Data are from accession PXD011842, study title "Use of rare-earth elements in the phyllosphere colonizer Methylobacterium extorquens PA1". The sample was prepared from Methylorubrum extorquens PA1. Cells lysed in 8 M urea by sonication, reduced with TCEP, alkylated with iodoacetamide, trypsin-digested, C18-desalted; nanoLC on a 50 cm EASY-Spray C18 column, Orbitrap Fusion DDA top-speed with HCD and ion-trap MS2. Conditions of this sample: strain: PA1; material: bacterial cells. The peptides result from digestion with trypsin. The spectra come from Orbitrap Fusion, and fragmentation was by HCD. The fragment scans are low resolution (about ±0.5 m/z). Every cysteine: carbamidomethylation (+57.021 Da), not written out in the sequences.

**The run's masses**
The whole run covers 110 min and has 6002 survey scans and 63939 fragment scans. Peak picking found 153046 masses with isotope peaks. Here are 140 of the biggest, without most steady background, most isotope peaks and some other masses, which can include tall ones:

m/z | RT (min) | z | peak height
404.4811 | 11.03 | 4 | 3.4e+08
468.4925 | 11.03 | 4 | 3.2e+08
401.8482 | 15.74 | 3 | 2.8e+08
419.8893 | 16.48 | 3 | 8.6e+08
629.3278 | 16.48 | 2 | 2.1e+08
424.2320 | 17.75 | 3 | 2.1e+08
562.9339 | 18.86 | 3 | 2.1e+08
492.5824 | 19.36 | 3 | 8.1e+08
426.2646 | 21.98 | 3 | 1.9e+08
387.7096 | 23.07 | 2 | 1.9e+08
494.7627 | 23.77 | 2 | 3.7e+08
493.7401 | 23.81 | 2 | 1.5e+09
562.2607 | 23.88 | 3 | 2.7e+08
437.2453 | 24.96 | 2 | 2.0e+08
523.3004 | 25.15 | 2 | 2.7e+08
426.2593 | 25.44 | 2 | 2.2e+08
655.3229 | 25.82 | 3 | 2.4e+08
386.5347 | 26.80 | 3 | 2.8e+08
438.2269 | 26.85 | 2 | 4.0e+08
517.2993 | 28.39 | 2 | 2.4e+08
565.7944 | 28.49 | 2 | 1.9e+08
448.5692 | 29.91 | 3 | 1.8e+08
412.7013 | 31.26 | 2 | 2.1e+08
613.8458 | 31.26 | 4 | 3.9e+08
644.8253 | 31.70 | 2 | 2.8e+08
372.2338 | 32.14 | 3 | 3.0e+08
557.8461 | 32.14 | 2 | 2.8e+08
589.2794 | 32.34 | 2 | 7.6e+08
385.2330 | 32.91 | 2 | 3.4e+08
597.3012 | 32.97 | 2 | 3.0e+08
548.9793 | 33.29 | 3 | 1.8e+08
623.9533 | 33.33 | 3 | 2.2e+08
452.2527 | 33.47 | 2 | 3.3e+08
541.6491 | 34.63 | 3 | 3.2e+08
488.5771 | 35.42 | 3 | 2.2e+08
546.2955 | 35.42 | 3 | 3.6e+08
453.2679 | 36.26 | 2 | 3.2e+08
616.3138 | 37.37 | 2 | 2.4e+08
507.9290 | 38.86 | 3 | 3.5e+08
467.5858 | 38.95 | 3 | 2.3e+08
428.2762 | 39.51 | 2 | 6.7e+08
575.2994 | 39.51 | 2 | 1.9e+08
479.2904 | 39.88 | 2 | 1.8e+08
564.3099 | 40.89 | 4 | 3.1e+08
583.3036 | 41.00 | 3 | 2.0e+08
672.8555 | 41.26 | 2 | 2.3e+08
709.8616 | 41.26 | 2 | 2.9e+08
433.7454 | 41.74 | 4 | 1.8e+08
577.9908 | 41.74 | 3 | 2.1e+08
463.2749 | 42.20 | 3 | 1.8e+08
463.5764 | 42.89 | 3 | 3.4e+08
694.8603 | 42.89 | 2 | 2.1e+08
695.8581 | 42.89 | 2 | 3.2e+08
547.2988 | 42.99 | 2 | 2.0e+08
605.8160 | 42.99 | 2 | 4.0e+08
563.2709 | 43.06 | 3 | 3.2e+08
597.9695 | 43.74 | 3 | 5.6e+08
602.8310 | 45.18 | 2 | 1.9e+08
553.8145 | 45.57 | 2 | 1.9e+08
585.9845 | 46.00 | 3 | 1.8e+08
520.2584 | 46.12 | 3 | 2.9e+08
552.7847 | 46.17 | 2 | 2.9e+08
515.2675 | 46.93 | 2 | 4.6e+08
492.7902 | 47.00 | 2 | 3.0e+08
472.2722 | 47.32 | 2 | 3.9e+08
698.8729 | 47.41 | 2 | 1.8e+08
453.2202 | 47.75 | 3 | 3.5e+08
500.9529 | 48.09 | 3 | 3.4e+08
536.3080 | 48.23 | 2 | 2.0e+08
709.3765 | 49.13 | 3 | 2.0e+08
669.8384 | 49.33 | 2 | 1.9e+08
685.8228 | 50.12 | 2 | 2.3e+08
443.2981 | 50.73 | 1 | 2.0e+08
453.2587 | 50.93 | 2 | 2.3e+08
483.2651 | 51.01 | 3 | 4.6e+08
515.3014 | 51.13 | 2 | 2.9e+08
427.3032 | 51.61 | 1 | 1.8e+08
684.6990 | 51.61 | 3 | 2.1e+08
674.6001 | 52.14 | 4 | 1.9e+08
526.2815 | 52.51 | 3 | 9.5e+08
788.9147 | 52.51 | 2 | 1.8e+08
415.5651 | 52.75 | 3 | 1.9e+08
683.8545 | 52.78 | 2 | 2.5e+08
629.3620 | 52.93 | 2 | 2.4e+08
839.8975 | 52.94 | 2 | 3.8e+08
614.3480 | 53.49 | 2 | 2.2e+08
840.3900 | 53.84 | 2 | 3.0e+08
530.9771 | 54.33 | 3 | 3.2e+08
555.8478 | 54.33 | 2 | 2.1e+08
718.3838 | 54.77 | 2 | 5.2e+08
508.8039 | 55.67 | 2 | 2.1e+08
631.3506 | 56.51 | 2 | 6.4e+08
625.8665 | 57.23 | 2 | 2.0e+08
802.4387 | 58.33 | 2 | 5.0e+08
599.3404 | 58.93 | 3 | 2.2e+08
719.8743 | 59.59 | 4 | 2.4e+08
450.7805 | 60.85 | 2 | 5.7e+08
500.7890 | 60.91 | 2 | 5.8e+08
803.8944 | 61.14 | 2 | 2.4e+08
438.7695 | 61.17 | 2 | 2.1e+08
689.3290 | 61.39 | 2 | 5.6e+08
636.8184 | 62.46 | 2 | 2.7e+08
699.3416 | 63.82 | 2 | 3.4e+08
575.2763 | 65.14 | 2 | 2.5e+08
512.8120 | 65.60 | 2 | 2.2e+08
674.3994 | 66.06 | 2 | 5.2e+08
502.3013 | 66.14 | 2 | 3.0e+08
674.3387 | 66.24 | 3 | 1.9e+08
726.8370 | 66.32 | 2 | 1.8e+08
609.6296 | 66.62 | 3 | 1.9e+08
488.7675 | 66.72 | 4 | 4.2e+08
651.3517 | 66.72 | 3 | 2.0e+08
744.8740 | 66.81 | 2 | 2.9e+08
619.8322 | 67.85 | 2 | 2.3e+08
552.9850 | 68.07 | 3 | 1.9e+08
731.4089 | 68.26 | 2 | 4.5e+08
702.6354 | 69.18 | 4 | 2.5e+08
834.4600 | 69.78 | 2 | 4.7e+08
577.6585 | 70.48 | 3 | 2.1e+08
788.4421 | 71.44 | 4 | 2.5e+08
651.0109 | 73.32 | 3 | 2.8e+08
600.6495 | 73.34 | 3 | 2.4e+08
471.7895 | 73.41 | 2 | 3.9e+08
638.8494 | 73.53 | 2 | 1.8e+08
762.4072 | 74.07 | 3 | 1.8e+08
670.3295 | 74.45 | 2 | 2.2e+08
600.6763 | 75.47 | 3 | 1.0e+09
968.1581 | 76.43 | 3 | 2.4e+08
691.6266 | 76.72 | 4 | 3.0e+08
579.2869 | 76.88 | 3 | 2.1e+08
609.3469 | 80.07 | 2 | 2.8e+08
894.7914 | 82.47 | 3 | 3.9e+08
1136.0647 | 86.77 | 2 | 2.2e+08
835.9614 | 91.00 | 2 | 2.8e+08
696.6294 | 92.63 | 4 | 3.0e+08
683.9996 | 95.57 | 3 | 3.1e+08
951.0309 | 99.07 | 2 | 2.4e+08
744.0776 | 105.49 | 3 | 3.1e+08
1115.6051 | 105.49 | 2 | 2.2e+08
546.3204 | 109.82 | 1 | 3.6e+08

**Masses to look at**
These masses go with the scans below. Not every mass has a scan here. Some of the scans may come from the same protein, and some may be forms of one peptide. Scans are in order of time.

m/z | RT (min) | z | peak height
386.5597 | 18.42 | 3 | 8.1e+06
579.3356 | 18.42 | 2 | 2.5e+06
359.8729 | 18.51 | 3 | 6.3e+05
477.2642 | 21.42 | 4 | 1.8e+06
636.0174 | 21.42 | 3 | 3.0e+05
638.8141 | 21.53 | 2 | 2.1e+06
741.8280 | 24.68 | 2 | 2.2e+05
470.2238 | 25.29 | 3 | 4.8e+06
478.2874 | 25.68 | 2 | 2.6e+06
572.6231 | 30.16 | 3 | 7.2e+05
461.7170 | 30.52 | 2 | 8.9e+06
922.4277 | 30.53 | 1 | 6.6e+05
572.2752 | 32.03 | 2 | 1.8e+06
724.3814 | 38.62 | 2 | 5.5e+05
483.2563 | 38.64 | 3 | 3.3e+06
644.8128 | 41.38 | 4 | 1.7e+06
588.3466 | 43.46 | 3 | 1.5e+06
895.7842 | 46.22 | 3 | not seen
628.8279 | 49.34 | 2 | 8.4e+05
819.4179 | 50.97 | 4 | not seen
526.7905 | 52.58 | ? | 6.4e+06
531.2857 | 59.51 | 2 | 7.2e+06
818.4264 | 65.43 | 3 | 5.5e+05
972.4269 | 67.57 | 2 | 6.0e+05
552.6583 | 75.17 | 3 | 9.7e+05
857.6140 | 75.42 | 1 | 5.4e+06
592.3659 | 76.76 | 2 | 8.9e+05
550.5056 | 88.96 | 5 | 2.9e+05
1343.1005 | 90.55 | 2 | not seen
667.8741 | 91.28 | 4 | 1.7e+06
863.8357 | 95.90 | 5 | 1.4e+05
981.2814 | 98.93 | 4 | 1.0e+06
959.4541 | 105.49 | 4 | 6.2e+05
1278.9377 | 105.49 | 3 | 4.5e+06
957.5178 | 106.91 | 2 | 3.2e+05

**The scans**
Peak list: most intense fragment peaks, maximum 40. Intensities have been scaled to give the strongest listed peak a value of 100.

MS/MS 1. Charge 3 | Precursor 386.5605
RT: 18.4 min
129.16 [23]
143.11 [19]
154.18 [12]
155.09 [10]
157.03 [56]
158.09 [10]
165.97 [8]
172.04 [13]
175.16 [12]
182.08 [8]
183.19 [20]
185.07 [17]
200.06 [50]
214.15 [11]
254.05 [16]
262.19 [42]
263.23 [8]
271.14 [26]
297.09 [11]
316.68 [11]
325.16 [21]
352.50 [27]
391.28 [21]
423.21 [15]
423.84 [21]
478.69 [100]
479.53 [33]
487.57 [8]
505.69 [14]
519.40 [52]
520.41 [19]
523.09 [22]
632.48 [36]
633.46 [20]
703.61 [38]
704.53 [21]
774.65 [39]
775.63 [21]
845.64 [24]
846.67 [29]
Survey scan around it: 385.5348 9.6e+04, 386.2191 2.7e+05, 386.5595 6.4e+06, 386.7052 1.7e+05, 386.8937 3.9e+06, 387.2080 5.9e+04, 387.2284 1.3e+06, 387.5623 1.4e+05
Candidate: LAQAAALKESR [99%]
Matched peaks: 175.16 = y1, 185.07 = b2, 262.19 = y2, 316.68 = y5++, 352.50 = y6++, 391.28 = y3, 423.21 = y8++, 487.57 = y9++, 519.40 = y4, 520.41 = y4 isotope, 523.09 = y10++, 632.48 = y5, 703.61 = y6, 704.53 = y6 isotope, 774.65 = y7, 775.63 = y7 isotope, 845.64 = y8

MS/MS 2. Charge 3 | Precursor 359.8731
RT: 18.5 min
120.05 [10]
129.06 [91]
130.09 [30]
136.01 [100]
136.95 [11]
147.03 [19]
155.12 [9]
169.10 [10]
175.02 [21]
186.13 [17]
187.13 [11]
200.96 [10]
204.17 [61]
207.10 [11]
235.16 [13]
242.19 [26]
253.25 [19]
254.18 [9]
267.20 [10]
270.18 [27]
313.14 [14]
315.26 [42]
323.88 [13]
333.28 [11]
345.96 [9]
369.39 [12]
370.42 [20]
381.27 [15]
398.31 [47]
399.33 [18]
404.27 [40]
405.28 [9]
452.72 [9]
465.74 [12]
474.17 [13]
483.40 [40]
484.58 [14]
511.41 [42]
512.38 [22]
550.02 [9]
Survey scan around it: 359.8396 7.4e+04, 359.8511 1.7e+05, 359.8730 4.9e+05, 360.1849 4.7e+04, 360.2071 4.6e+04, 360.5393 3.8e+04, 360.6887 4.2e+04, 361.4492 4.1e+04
Candidate: IRQLYAEGK [99%]
Matched peaks: 129.06 = y1-H2O, 136.01 = Imm-Y, 147.03 = y1, 186.13 = y2-H2O, 204.17 = y2, 242.19 = a2, 253.25 = b2-NH3, 270.18 = b2, 333.28 = y3, 381.27 = b3-NH3, 398.31 = b3, 399.33 = b3 isotope, 404.27 = y4, 405.28 = y4 isotope, 511.41 = b4

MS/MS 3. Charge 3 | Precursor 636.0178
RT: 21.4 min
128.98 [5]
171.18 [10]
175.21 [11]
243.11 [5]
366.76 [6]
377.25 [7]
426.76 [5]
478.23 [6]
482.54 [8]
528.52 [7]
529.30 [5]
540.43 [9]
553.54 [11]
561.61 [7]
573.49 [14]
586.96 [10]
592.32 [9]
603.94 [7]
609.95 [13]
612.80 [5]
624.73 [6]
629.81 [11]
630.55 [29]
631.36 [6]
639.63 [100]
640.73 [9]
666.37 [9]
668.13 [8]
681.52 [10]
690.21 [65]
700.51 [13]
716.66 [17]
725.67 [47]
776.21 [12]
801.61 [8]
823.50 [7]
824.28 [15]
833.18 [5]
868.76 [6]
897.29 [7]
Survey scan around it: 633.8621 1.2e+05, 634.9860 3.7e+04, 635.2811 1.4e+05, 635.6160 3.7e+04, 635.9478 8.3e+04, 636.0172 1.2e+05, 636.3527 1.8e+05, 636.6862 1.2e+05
Candidate: LGANTATPTAANAPARPRR [99%]
Matched peaks: 171.18 = b2, 175.21 = y1, 426.76 = y12+++, 528.52 = b6, 540.43 = y10++, 639.63 = y12++, 690.21 = y13++, 716.66 = y14-H2O++, 725.67 = y14++, 776.21 = y15++, 823.50 = y7, 833.18 = y16++, 868.76 = y17++, 897.29 = y18++

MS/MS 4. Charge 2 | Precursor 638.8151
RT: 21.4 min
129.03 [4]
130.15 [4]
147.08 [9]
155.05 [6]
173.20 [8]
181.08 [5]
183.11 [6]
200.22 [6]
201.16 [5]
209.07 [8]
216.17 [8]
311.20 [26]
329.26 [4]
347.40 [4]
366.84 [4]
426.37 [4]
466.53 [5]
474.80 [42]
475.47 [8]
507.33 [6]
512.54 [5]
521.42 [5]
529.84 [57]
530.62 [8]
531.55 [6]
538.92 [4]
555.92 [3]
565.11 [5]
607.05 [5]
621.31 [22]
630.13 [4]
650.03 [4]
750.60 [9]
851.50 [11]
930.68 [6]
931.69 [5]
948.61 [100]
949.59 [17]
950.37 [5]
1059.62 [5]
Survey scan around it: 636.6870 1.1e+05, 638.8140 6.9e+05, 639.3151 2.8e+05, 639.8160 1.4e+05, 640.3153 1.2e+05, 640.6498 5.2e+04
Candidate: ISQPTENCTVK [99%]
Matched peaks: 129.03 = y1-H2O, 147.08 = y1, 173.20 = a2, 183.11 = b2-H2O, 311.20 = b3-H2O or y5++, 347.40 = y3, 474.80 = y8++, 507.33 = y4, 529.84 = y9-H2O++, 538.92 = y9++, 621.31 = y5, 750.60 = y6, 851.50 = y7, 948.61 = y8, 949.59 = y8 isotope, 1059.62 = y9-NH3

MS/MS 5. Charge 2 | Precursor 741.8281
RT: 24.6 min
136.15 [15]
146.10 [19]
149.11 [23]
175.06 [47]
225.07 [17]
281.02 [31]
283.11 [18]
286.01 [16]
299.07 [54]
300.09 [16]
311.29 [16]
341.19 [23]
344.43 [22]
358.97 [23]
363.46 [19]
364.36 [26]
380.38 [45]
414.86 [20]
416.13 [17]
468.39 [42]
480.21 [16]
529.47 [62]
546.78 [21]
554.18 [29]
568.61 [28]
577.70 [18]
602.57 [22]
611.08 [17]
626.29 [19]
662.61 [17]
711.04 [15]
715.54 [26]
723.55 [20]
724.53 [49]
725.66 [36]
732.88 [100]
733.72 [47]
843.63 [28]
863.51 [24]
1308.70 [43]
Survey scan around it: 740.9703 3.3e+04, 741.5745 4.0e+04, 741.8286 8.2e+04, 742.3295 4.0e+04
Candidate: no confident match

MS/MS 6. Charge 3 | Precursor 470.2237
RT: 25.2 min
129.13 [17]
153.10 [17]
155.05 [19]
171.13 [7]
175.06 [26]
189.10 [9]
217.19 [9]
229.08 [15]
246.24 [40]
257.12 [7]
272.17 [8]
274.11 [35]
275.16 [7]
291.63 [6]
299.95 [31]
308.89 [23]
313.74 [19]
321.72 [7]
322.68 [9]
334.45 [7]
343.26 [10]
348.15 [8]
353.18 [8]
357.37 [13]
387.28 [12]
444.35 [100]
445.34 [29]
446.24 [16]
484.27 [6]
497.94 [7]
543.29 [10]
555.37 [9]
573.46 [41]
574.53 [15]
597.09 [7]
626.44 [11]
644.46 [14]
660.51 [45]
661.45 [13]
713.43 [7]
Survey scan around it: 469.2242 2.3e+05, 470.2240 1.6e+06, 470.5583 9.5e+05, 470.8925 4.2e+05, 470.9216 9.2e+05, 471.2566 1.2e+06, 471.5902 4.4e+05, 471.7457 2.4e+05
Candidate: unidentified

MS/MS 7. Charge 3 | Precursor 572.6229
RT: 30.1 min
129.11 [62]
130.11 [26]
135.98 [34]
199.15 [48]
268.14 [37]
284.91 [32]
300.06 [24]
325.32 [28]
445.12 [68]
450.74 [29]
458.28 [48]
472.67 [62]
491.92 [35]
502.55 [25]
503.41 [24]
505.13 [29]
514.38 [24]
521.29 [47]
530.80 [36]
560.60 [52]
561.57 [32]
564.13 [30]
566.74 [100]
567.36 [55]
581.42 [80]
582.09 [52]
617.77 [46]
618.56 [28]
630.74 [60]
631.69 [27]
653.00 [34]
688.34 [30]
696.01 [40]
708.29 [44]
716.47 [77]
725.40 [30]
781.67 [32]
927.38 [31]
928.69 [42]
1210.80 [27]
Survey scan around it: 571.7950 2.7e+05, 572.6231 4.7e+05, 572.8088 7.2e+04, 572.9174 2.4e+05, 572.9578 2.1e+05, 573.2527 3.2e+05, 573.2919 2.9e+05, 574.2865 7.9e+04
Candidate: unassigned

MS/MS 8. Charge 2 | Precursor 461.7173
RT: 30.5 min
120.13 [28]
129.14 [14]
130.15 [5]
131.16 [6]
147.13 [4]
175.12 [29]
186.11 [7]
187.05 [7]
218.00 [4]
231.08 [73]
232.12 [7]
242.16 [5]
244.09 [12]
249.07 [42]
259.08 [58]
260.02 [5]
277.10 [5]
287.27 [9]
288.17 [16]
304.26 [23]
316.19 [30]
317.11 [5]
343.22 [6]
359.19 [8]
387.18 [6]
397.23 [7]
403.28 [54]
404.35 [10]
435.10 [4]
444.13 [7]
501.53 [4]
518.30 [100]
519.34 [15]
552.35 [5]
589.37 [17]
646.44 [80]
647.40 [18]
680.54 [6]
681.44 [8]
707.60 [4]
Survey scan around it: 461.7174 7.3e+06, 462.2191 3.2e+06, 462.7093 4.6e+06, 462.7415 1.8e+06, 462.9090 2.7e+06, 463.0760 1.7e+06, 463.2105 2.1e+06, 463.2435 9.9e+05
Candidate: EFGADVER [99%]
Matched peaks: 120.13 = Imm-F, 175.12 = y1, 249.07 = a2, 259.08 = b2-H2O, 277.10 = b2, 287.27 = y2-NH3, 304.26 = y2, 316.19 = b3-H2O, 387.18 = b4-H2O, 397.23 = y7++, 403.28 = y3, 404.35 = y3 isotope, 518.30 = y4, 519.34 = y4 isotope, 589.37 = y5, 646.44 = y6, 647.40 = y6 isotope

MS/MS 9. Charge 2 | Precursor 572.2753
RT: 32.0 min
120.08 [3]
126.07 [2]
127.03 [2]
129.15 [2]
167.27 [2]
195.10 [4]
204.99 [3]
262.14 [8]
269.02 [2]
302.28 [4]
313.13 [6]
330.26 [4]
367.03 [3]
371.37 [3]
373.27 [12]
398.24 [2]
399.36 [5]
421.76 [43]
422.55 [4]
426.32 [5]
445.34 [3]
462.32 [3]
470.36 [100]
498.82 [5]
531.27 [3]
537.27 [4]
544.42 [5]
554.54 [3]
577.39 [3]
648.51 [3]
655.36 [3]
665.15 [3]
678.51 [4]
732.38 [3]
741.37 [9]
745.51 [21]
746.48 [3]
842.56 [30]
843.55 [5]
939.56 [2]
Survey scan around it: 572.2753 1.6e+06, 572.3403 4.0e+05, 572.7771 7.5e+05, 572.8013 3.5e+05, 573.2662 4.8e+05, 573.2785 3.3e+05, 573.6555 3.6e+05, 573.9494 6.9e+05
Candidate: FGPPPADAESR [99%]
Matched peaks: 302.28 = b3, 371.37 = a4, 373.27 = y7++ or y3-H2O, 399.36 = b4, 421.76 = y8++, 445.34 = y4-NH3, 462.32 = y4, 470.36 = y9++, 577.39 = y5, 648.51 = y6, 745.51 = y7, 746.48 = y7 isotope, 842.56 = y8, 843.55 = y8 isotope, 939.56 = y9

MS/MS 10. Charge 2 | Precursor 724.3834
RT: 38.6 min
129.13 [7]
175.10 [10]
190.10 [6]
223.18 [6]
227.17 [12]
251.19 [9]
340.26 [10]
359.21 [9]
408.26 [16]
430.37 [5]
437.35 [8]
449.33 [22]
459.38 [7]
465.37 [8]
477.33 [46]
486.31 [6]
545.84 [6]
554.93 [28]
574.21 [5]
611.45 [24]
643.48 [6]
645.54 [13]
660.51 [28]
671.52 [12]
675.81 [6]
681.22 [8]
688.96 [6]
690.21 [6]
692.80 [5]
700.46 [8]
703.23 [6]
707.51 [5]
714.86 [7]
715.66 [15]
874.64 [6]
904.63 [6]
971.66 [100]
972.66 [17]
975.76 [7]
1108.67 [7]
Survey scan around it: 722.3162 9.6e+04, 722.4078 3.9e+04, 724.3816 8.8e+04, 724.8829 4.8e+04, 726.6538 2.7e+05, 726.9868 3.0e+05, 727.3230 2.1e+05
Candidate: PELHPEVAAVTER [99%]
Matched peaks: 175.10 = y1, 227.17 = b2, 340.26 = b3, 437.35 = b8++, 449.33 = a4, 459.38 = b4-H2O, 477.33 = b4, 545.84 = y10-H2O++, 554.93 = y10++, 611.45 = y11++, 715.66 = precursor-H2O++, 874.64 = y8, 971.66 = y9, 972.66 = y9 isotope, 1108.67 = y10

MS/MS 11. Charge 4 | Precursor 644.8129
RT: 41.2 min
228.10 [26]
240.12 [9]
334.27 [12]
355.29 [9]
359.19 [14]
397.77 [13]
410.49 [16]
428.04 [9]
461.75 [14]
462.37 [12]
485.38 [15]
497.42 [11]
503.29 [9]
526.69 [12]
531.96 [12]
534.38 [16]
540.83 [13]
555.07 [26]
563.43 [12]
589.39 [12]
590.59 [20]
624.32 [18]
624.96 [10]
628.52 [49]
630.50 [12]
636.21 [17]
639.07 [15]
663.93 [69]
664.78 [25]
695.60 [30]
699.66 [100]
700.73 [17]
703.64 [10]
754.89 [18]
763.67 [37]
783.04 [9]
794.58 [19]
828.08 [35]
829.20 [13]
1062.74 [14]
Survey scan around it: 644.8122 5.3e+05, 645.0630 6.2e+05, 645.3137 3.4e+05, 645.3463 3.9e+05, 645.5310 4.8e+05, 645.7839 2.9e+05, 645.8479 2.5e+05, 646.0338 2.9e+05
Candidate: GGDVRPIVQEQAAFSSDREQACR [99%]
Matched peaks: 397.77 = b8++, 410.49 = y6++, 485.38 = b5, 526.69 = b10++, 534.38 = y4, 555.07 = y9++, 590.59 = b11++, 639.07 = b18+++, 663.93 = y11++, 695.60 = b7, 699.66 = y12++, 763.67 = y13++, 794.58 = b8, 828.08 = y14++

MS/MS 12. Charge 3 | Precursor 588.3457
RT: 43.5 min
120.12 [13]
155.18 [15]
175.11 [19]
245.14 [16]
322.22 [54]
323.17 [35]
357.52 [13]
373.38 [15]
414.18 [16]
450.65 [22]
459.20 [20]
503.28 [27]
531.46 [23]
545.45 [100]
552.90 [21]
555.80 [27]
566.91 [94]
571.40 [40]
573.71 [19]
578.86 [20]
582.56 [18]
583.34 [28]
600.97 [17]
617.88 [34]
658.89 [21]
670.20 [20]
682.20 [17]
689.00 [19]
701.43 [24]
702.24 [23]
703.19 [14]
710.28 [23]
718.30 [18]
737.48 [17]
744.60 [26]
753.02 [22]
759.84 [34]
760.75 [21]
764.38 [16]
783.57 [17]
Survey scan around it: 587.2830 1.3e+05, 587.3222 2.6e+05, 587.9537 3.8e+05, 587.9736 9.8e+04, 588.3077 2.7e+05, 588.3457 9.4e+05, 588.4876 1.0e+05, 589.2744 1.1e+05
Candidate: unidentified

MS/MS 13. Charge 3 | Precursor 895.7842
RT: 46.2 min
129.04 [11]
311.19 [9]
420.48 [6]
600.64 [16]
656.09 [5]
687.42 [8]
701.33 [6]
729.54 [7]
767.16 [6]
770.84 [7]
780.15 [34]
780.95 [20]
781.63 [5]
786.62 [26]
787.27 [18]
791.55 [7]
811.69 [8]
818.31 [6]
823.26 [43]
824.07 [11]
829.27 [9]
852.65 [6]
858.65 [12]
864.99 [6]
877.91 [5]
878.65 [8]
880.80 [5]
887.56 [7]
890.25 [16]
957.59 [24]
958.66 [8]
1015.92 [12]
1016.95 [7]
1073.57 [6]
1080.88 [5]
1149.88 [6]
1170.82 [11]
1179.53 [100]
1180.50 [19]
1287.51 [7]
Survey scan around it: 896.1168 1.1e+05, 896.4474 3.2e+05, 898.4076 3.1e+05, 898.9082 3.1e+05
Candidate: ISQPTENCTVKLDGGKPMPLSAEGR [90%]
Matched peaks: 311.19 = b3-H2O, 600.64 = y12++, 729.54 = y7, 786.62 = y22+++, 823.26 = y23-H2O+++, 829.27 = y23+++, 864.99 = b16++, 878.65 = y17++, 890.25 = precursor-H2O+++, 957.59 = y9, 1015.92 = y19++, 1179.53 = y22++

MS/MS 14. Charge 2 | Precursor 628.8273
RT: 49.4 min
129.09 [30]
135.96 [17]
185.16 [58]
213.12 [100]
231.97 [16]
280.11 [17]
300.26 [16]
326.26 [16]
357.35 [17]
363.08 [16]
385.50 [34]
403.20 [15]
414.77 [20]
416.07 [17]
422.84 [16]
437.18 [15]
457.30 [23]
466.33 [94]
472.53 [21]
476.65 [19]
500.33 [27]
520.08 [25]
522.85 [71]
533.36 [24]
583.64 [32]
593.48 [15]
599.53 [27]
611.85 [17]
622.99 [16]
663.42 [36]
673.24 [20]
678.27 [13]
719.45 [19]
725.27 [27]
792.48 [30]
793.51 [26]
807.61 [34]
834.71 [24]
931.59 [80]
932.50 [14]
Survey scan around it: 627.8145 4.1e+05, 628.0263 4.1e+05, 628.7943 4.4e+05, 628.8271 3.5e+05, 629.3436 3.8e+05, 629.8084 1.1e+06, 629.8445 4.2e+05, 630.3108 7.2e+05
Candidate: LVLPDDATAEGR [99%]
Matched peaks: 185.16 = a2, 213.12 = b2, 326.26 = b3, 466.33 = y9++, 522.85 = y10++, 533.36 = y5, 719.45 = y7, 807.61 = b8-H2O, 931.59 = y9, 932.50 = y9 isotope

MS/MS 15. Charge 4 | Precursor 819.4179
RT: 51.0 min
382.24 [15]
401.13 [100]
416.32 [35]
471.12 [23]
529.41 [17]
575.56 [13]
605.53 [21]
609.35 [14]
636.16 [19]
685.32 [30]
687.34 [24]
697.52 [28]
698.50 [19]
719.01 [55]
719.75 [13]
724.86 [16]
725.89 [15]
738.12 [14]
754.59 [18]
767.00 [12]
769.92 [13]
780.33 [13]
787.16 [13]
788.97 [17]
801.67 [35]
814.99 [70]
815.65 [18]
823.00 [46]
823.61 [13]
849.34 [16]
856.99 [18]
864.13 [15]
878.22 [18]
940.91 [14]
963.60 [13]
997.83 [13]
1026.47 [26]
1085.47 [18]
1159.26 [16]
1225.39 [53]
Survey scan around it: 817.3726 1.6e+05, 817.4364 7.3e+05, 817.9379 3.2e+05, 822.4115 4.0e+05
Candidate: EAGVHRPMLACGNLAHGFAASGEDKPAIIAGR at M+1 [90%]
Matched peaks: 416.32 = y4, 471.12 = y9++, 529.41 = y5, 697.52 = y7, 814.99 = precursor-H2O++++, 849.34 = y17++ or b16-H2O++, 963.60 = a9, 1026.47 = y21++, 1225.39 = b24++

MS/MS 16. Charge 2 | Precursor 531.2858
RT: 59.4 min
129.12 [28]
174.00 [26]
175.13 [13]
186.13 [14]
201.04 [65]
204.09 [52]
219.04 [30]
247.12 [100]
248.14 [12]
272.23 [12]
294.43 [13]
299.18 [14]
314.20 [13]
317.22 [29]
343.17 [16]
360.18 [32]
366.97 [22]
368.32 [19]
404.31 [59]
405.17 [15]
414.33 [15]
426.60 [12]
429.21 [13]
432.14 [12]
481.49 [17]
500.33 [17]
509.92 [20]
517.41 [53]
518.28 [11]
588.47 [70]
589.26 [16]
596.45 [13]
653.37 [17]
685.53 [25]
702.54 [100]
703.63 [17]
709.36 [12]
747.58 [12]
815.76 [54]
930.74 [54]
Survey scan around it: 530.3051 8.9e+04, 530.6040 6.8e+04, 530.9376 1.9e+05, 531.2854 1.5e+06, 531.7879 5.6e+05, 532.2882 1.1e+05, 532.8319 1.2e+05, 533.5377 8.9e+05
Candidate: MDINAISIGK [99%]
Matched peaks: 129.12 = y1-H2O, 186.13 = y2-H2O, 204.09 = y2, 219.04 = a2, 247.12 = b2, 299.18 = y3-H2O, 317.22 = y3, 360.18 = b3, 404.31 = y4, 405.17 = y4 isotope, 500.33 = y5-NH3, 517.41 = y5, 518.28 = y5 isotope, 588.47 = y6, 685.53 = y7-NH3, 702.54 = y7, 703.63 = y7 isotope, 815.76 = y8, 930.74 = y9

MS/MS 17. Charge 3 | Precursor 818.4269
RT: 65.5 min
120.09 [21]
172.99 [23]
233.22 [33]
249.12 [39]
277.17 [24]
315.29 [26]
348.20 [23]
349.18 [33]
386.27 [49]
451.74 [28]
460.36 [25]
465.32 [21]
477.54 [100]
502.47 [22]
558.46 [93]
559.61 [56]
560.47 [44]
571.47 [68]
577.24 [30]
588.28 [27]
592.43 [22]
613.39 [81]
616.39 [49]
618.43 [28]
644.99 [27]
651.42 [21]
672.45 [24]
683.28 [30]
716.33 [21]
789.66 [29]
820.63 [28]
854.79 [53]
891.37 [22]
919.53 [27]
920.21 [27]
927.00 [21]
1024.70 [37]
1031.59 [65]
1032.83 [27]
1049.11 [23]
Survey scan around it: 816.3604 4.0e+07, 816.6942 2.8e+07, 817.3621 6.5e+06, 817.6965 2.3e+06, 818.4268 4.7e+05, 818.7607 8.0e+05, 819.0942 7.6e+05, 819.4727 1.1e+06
Candidate: IRTPCLIVAAGADPVCSTPAVER [90%]
Matched peaks: 460.36 = y8++, 477.54 = b8++, 558.46 = y10++, 571.47 = y5, 577.24 = b11++, 651.42 = y12++, 672.45 = y6, 854.79 = b7, 891.37 = b17++, 919.53 = y8, 1024.70 = b9

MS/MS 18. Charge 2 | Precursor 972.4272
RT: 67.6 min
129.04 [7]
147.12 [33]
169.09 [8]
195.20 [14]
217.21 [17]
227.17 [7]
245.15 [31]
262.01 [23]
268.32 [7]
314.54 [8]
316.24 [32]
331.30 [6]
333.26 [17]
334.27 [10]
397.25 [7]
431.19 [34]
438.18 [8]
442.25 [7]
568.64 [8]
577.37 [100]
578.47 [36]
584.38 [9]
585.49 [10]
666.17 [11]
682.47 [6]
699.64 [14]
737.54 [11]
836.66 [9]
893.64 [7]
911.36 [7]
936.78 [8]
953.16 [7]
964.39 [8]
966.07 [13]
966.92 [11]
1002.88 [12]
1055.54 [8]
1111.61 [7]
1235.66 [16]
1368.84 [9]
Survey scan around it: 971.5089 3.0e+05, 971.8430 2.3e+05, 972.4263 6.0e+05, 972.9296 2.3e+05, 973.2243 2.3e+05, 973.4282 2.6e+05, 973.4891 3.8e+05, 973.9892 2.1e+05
Candidate: APVEGMNPDAQGAEPFADQ [99%]
Matched peaks: 129.04 = y1-H2O, 147.12 = y1, 169.09 = b2, 245.15 = y2-NH3, 262.01 = y2, 268.32 = b3, 316.24 = y3-NH3, 333.26 = y3, 397.25 = b4, 577.37 = y5, 578.47 = y5 isotope, 585.49 = b6, 682.47 = b7-NH3, 699.64 = b7, 893.64 = b9-H2O, 911.36 = b9, 964.39 = b10-H2O

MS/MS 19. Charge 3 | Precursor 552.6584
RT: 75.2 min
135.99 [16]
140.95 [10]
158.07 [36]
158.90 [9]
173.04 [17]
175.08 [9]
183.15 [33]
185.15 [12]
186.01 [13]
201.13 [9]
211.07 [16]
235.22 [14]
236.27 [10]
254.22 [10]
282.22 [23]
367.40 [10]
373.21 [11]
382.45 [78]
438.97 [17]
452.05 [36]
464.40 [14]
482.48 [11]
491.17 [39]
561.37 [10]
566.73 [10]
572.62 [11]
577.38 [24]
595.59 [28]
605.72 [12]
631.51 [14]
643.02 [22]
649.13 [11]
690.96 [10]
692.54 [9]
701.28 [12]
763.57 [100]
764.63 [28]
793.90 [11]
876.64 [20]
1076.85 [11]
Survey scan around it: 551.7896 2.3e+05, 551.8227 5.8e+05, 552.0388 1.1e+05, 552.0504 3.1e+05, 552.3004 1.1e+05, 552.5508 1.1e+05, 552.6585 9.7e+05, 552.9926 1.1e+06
Candidate: NAPLALSLLPSGPHLR [90%]
Matched peaks: 158.07 = a2, 175.08 = y1, 186.01 = b2, 438.97 = y8++, 491.17 = y14+++, 561.37 = y5-H2O, 595.59 = y11++, 763.57 = y7, 764.63 = y7 isotope, 876.64 = y8, 1076.85 = y10

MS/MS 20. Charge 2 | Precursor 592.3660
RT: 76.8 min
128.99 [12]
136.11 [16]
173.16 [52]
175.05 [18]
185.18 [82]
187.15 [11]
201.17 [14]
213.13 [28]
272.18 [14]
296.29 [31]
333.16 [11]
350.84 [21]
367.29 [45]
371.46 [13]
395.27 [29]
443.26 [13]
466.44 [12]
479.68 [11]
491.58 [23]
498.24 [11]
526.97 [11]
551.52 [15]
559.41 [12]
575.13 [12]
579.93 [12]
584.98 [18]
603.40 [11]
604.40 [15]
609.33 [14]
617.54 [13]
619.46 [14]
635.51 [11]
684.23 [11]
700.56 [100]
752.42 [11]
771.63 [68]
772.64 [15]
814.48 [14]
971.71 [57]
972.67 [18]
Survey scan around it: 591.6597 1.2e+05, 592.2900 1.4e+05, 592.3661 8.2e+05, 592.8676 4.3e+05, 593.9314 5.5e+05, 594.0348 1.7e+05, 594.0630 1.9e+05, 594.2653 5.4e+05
Candidate: LVTVAPMLAIR [95%]
Matched peaks: 175.05 = y1, 185.18 = a2, 213.13 = b2, 296.29 = b3-H2O, 350.84 = y6++, 395.27 = b4-H2O, 466.44 = b5-H2O, 603.40 = y5, 700.56 = y6, 771.63 = y7, 772.64 = y7 isotope, 971.71 = y9, 972.67 = y9 isotope

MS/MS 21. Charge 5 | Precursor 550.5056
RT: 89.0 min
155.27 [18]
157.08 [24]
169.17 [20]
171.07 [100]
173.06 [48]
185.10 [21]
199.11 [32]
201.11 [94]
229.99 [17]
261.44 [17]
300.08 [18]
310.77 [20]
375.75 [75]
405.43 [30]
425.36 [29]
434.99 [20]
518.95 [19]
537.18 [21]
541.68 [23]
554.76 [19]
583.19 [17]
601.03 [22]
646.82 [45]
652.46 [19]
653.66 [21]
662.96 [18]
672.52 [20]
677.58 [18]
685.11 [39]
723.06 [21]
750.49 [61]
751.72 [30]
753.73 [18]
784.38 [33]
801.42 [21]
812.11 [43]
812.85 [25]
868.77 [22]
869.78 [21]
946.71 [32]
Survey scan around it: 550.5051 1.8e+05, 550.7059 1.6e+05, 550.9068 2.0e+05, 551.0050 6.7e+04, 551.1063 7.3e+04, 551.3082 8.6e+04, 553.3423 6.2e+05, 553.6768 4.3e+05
Candidate: AEVVALIDAMLGSRPHAAPVPLDHLR [99%]
Matched peaks: 173.06 = a2, 201.11 = b2, 300.08 = b3, 375.75 = y6++, 425.36 = y3, 646.82 = y18+++, 653.66 = y5, 685.11 = y19+++, 723.06 = y20+++, 750.49 = y6, 753.73 = b15-H2O++, 784.38 = y22+++, 812.11 = y15++, 868.77 = y16++, 946.71 = y8

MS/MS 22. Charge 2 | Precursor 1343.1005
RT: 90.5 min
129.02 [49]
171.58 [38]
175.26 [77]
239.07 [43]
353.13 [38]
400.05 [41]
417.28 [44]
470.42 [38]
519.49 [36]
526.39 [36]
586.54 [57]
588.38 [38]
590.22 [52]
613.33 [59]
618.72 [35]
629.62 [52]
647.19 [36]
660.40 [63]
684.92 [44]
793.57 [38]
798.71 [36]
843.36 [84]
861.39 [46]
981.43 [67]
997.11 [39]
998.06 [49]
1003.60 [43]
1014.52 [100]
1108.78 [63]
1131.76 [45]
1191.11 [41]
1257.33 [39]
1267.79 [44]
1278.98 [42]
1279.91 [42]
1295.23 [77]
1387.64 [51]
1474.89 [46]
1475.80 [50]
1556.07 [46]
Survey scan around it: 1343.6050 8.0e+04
Candidate: TENGNMGFEACPVFSEAALDQIER [90%]
Matched peaks: 175.26 = y1, 417.28 = y3, 647.19 = b6, 660.40 = y5, 1131.76 = y10, 1278.98 = y11, 1279.91 = y11 isotope, 1474.89 = y13, 1475.80 = y13 isotope

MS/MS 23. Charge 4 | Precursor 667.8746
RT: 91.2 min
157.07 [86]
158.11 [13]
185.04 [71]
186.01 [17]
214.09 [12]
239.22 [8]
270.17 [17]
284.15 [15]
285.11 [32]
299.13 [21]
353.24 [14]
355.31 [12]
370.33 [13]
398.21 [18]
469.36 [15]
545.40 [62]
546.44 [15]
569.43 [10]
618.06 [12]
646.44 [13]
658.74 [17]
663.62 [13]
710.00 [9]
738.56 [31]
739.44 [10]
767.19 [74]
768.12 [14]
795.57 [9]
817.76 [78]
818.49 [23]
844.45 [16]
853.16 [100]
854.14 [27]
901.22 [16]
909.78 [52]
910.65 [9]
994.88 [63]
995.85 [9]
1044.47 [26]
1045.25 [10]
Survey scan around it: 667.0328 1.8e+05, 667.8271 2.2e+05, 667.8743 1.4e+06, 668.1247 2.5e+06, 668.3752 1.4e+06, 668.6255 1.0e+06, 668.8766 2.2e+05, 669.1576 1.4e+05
Candidate: AIVNAIVGLLATGGSTNHAIHIPAMAR [99%]
Matched peaks: 157.07 = a2 or y1-H2O, 185.04 = b2, 284.15 = b3, 398.21 = b4 or y7++, 469.36 = b5, 545.40 = y5, 546.44 = y5 isotope, 710.00 = y13++, 738.56 = b8 or y14++, 767.19 = y15++, 795.57 = y7, 817.76 = y16++, 853.16 = y17++, 909.78 = y18++, 994.88 = y20++, 1044.47 = y21++

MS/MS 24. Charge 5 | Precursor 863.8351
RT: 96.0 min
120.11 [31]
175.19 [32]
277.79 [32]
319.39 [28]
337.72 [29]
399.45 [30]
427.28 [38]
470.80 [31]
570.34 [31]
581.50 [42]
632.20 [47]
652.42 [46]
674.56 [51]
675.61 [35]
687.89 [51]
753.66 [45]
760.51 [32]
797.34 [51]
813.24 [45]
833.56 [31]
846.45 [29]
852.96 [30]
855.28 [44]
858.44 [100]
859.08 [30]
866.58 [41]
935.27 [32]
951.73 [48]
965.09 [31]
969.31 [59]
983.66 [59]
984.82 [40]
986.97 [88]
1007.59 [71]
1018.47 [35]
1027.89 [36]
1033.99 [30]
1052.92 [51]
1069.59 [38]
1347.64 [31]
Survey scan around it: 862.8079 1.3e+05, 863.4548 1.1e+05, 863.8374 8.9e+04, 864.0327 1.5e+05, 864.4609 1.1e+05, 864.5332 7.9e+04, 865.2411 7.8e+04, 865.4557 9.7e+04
Candidate: unknown

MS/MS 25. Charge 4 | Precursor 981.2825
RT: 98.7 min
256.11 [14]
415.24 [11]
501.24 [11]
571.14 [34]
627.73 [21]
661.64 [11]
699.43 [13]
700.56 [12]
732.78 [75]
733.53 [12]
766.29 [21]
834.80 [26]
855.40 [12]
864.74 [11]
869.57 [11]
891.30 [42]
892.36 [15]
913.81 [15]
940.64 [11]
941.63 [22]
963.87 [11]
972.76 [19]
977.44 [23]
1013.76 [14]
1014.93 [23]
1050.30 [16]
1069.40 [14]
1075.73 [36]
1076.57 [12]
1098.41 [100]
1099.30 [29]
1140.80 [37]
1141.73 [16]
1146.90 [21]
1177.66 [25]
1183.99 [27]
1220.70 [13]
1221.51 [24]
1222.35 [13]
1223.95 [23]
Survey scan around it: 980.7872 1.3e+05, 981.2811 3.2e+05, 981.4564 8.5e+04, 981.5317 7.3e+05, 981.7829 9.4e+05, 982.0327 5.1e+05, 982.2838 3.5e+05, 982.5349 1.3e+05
Candidate: AALTENVGLGDKLSLSGTPAFVIGDEILPGAVGVEPMRK [90%]
Matched peaks: 256.11 = b3, 571.14 = y11++, 699.43 = b7, 732.78 = y21+++, 766.29 = y22+++, 864.74 = b18++, 869.57 = b9, 891.30 = y17++, 940.64 = y18++, 1075.73 = y32+++, 1098.41 = y21++, 1140.80 = y11, 1141.73 = y11 isotope, 1220.70 = y24++

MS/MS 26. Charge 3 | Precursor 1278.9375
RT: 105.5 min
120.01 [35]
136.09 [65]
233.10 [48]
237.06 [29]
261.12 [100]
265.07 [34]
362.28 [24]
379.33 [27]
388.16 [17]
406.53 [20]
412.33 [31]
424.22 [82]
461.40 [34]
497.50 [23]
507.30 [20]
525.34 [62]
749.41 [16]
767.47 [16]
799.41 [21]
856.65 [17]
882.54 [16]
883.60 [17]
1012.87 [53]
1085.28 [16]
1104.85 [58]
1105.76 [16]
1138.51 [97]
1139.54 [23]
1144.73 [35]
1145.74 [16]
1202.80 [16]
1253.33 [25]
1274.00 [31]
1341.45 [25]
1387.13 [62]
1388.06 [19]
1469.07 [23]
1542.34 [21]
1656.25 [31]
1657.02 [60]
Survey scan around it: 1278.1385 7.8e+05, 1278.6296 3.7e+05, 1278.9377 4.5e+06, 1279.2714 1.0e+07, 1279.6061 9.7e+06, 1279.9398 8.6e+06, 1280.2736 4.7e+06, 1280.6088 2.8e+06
Candidate: FLYTPMFYPGNYGFIPHTLSGDGDPCDVLVANTR [60%]; something else [40%]
Matched peaks: 120.01 = Imm-F, 136.09 = Imm-Y, 233.10 = a2, 261.12 = b2, 424.22 = b3, 461.40 = y4, 507.30 = b4-H2O, 525.34 = b4, 882.54 = b7-H2O, 1012.87 = y19++, 1144.73 = y10, 1145.74 = y10 isotope, 1202.80 = b21++, 1387.13 = y26++, 1656.25 = y30++

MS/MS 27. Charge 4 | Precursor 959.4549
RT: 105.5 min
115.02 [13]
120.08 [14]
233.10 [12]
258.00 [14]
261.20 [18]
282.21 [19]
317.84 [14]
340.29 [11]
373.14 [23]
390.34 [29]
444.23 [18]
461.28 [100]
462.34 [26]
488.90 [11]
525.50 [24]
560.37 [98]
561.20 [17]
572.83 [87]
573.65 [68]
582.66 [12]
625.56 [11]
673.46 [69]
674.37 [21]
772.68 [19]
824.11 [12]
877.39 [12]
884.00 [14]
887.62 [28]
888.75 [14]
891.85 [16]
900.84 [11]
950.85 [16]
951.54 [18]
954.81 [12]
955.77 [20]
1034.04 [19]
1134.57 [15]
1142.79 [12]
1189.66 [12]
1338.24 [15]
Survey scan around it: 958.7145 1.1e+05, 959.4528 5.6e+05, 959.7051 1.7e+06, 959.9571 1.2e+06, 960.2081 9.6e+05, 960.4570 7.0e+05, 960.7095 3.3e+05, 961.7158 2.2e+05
Candidate: FLYTPMFYPGNYGFIPHTLSGDGDPCDVLVANTR [90%]
Matched peaks: 120.08 = Imm-F, 261.20 = b2, 390.34 = y3, 444.23 = y4-NH3 or y8++, 461.28 = y4, 462.34 = y4 isotope, 525.50 = b4, 560.37 = y5, 561.20 = y5 isotope, 572.83 = y10++, 673.46 = y6, 674.37 = y6 isotope, 772.68 = y7, 887.62 = y8, 888.75 = y8 isotope, 1142.79 = y21++, 1189.66 = a10, 1338.24 = y25++

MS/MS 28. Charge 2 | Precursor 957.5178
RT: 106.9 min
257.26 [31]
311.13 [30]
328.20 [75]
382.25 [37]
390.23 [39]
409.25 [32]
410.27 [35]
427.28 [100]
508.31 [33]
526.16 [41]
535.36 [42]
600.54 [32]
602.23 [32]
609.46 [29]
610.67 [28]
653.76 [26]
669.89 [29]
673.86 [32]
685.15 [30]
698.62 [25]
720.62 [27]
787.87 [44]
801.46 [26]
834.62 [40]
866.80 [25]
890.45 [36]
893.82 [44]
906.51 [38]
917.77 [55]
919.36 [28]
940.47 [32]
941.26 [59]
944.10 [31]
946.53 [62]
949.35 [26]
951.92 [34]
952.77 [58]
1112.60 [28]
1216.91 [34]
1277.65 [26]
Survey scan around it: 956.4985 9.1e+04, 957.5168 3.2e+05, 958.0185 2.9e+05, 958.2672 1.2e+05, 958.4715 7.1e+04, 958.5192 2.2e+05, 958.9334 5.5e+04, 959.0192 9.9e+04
Candidate: AVGAGAVGDPTIAWLAAAFR [90%]
Matched peaks: 409.25 = b6-H2O, 427.28 = b6, 508.31 = b7-H2O, 526.16 = b7, 535.36 = y5, 698.62 = b9, 834.62 = y7, 1216.91 = y11

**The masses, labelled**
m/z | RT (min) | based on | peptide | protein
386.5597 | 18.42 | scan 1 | LAQAAALKESR | Putative periplasmic oxidoreductase thioredoxin domain (A0A2N9AMB3)
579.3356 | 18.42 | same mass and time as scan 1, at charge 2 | LAQAAALKESR | Putative periplasmic oxidoreductase thioredoxin domain (A0A2N9AMB3)
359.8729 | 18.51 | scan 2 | IRQLYAEGK | edd
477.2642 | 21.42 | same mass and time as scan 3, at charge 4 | LGANTATPTAANAPARPRR | Uncharacterized protein (A0AAX3WAP3)
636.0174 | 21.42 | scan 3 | LGANTATPTAANAPARPRR | Uncharacterized protein (A0AAX3WAP3)
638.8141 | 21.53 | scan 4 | ISQPTENCTVK | Uncharacterized protein (A0AAX3WAP3)
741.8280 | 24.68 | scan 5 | unassigned | -
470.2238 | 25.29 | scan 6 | unassigned | -
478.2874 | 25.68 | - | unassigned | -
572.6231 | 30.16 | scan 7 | unassigned | -
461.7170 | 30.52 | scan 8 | EFGADVER | Putative periplasmic oxidoreductase thioredoxin domain (A0A2N9AMB3)
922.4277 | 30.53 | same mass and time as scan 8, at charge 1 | EFGADVER | Putative periplasmic oxidoreductase thioredoxin domain (A0A2N9AMB3)
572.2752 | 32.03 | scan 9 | FGPPPADAESR | mxaL
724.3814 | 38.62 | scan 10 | PELHPEVAAVTER | edd
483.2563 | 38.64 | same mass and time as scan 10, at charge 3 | PELHPEVAAVTER | edd
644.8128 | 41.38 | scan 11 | GGDVRPIVQEQAAFSSDREQACR | Uncharacterized protein (A0AAX3WAP3)
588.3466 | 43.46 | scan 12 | unassigned | -
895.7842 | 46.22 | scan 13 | ISQPTENCTVKLDGGKPMPLSAEGR | Uncharacterized protein (A0AAX3WAP3)
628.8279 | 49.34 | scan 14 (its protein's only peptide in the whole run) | LVLPDDATAEGR | HD domain-containing protein (A0AAX3W8Z7) (rests on one peptide)
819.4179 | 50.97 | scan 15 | EAGVHRPMLACGNLAHGFAASGEDKPAIIAGR at M+1 | edd
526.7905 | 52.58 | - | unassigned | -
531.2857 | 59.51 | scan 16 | MDINAISIGK | ppa
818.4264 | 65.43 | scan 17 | IRTPCLIVAAGADPVCSTPAVER | Putative lysophospholipase L2 (PldB-like) (A0A2N9AJ64)
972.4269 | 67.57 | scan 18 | APVEGMNPDAQGAEPFADQ | Uncharacterized protein (A0AAX3WAP3)
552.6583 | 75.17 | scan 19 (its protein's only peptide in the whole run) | NAPLALSLLPSGPHLR | Cobyrinic acid a,c-diamide synthase (A0A2N9AI37) (rests on one peptide)
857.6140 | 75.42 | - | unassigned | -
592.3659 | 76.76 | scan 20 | LVTVAPMLAIR | Putative lysophospholipase L2 (PldB-like) (A0A2N9AJ64)
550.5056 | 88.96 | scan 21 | AEVVALIDAMLGSRPHAAPVPLDHLR | Metallo-beta-lactamase domain-containing protein (A0A1S1PDW5)
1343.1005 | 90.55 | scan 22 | TENGNMGFEACPVFSEAALDQIER | Metallo-beta-lactamase domain-containing protein (A0A1S1PDW5)
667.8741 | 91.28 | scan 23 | AIVNAIVGLLATGGSTNHAIHIPAMAR | edd
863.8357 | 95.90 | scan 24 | unassigned | -
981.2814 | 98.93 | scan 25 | AALTENVGLGDKLSLSGTPAFVIGDEILPGAVGVEPMRK | Putative periplasmic oxidoreductase thioredoxin domain (A0A2N9AMB3)
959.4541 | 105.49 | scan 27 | FLYTPMFYPGNYGFIPHTLSGDGDPCDVLVANTR | ppa
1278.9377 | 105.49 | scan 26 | FLYTPMFYPGNYGFIPHTLSGDGDPCDVLVANTR (uncertain) | ppa, if the peptide is right
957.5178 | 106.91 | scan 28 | AVGAGAVGDPTIAWLAAAFR | Putative lysophospholipase L2 (PldB-like) (A0A2N9AJ64)

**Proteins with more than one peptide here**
- Scans 1, 8 and 25: 3 peptides of Putative periplasmic oxidoreductase thioredoxin domain (TK0001_1895, A0A2N9AMB3, Methylorubrum extorquens). These scans cover residues 78-88, 195-202 and 214-252 of its 265 residues.
- Scans 2, 10, 15 and 23: 4 peptides of Phosphogluconate dehydratase (edd, A0AAX3WNH0, Methylorubrum extorquens). These scans cover residues 2-14, 35-66, 195-203 and 288-314 of its 609 residues.
- Scans 3, 4, 11, 13 and 18: 5 peptides of Uncharacterized protein (KEC54_16480, A0AAX3WAP3, Methylorubrum extorquens). These scans cover residues 157-181, 270-292, 319-337 and 340-358 of its 358 residues.
- Scans 16 and 27: 2 peptides of Inorganic pyrophosphatase (ppa, A0A1S1P3D7, Methylorubrum extorquens). These scans cover residues 1-10 and 45-78 of its 179 residues. Scan 26 may belong here too.
- Scans 17, 20 and 28: 3 peptides of Putative lysophospholipase L2 (PldB-like) (TK0001_0751, A0A2N9AJ64, Methylorubrum extorquens). These scans cover residues 147-157, 216-235 and 249-271 of its 330 residues.
- Scans 21 and 22: 2 peptides of Metallo-beta-lactamase domain-containing protein (BK022_01280, A0A1S1PDW5, Methylorubrum extorquens). These scans cover residues 92-115 and 262-287 of its 290 residues.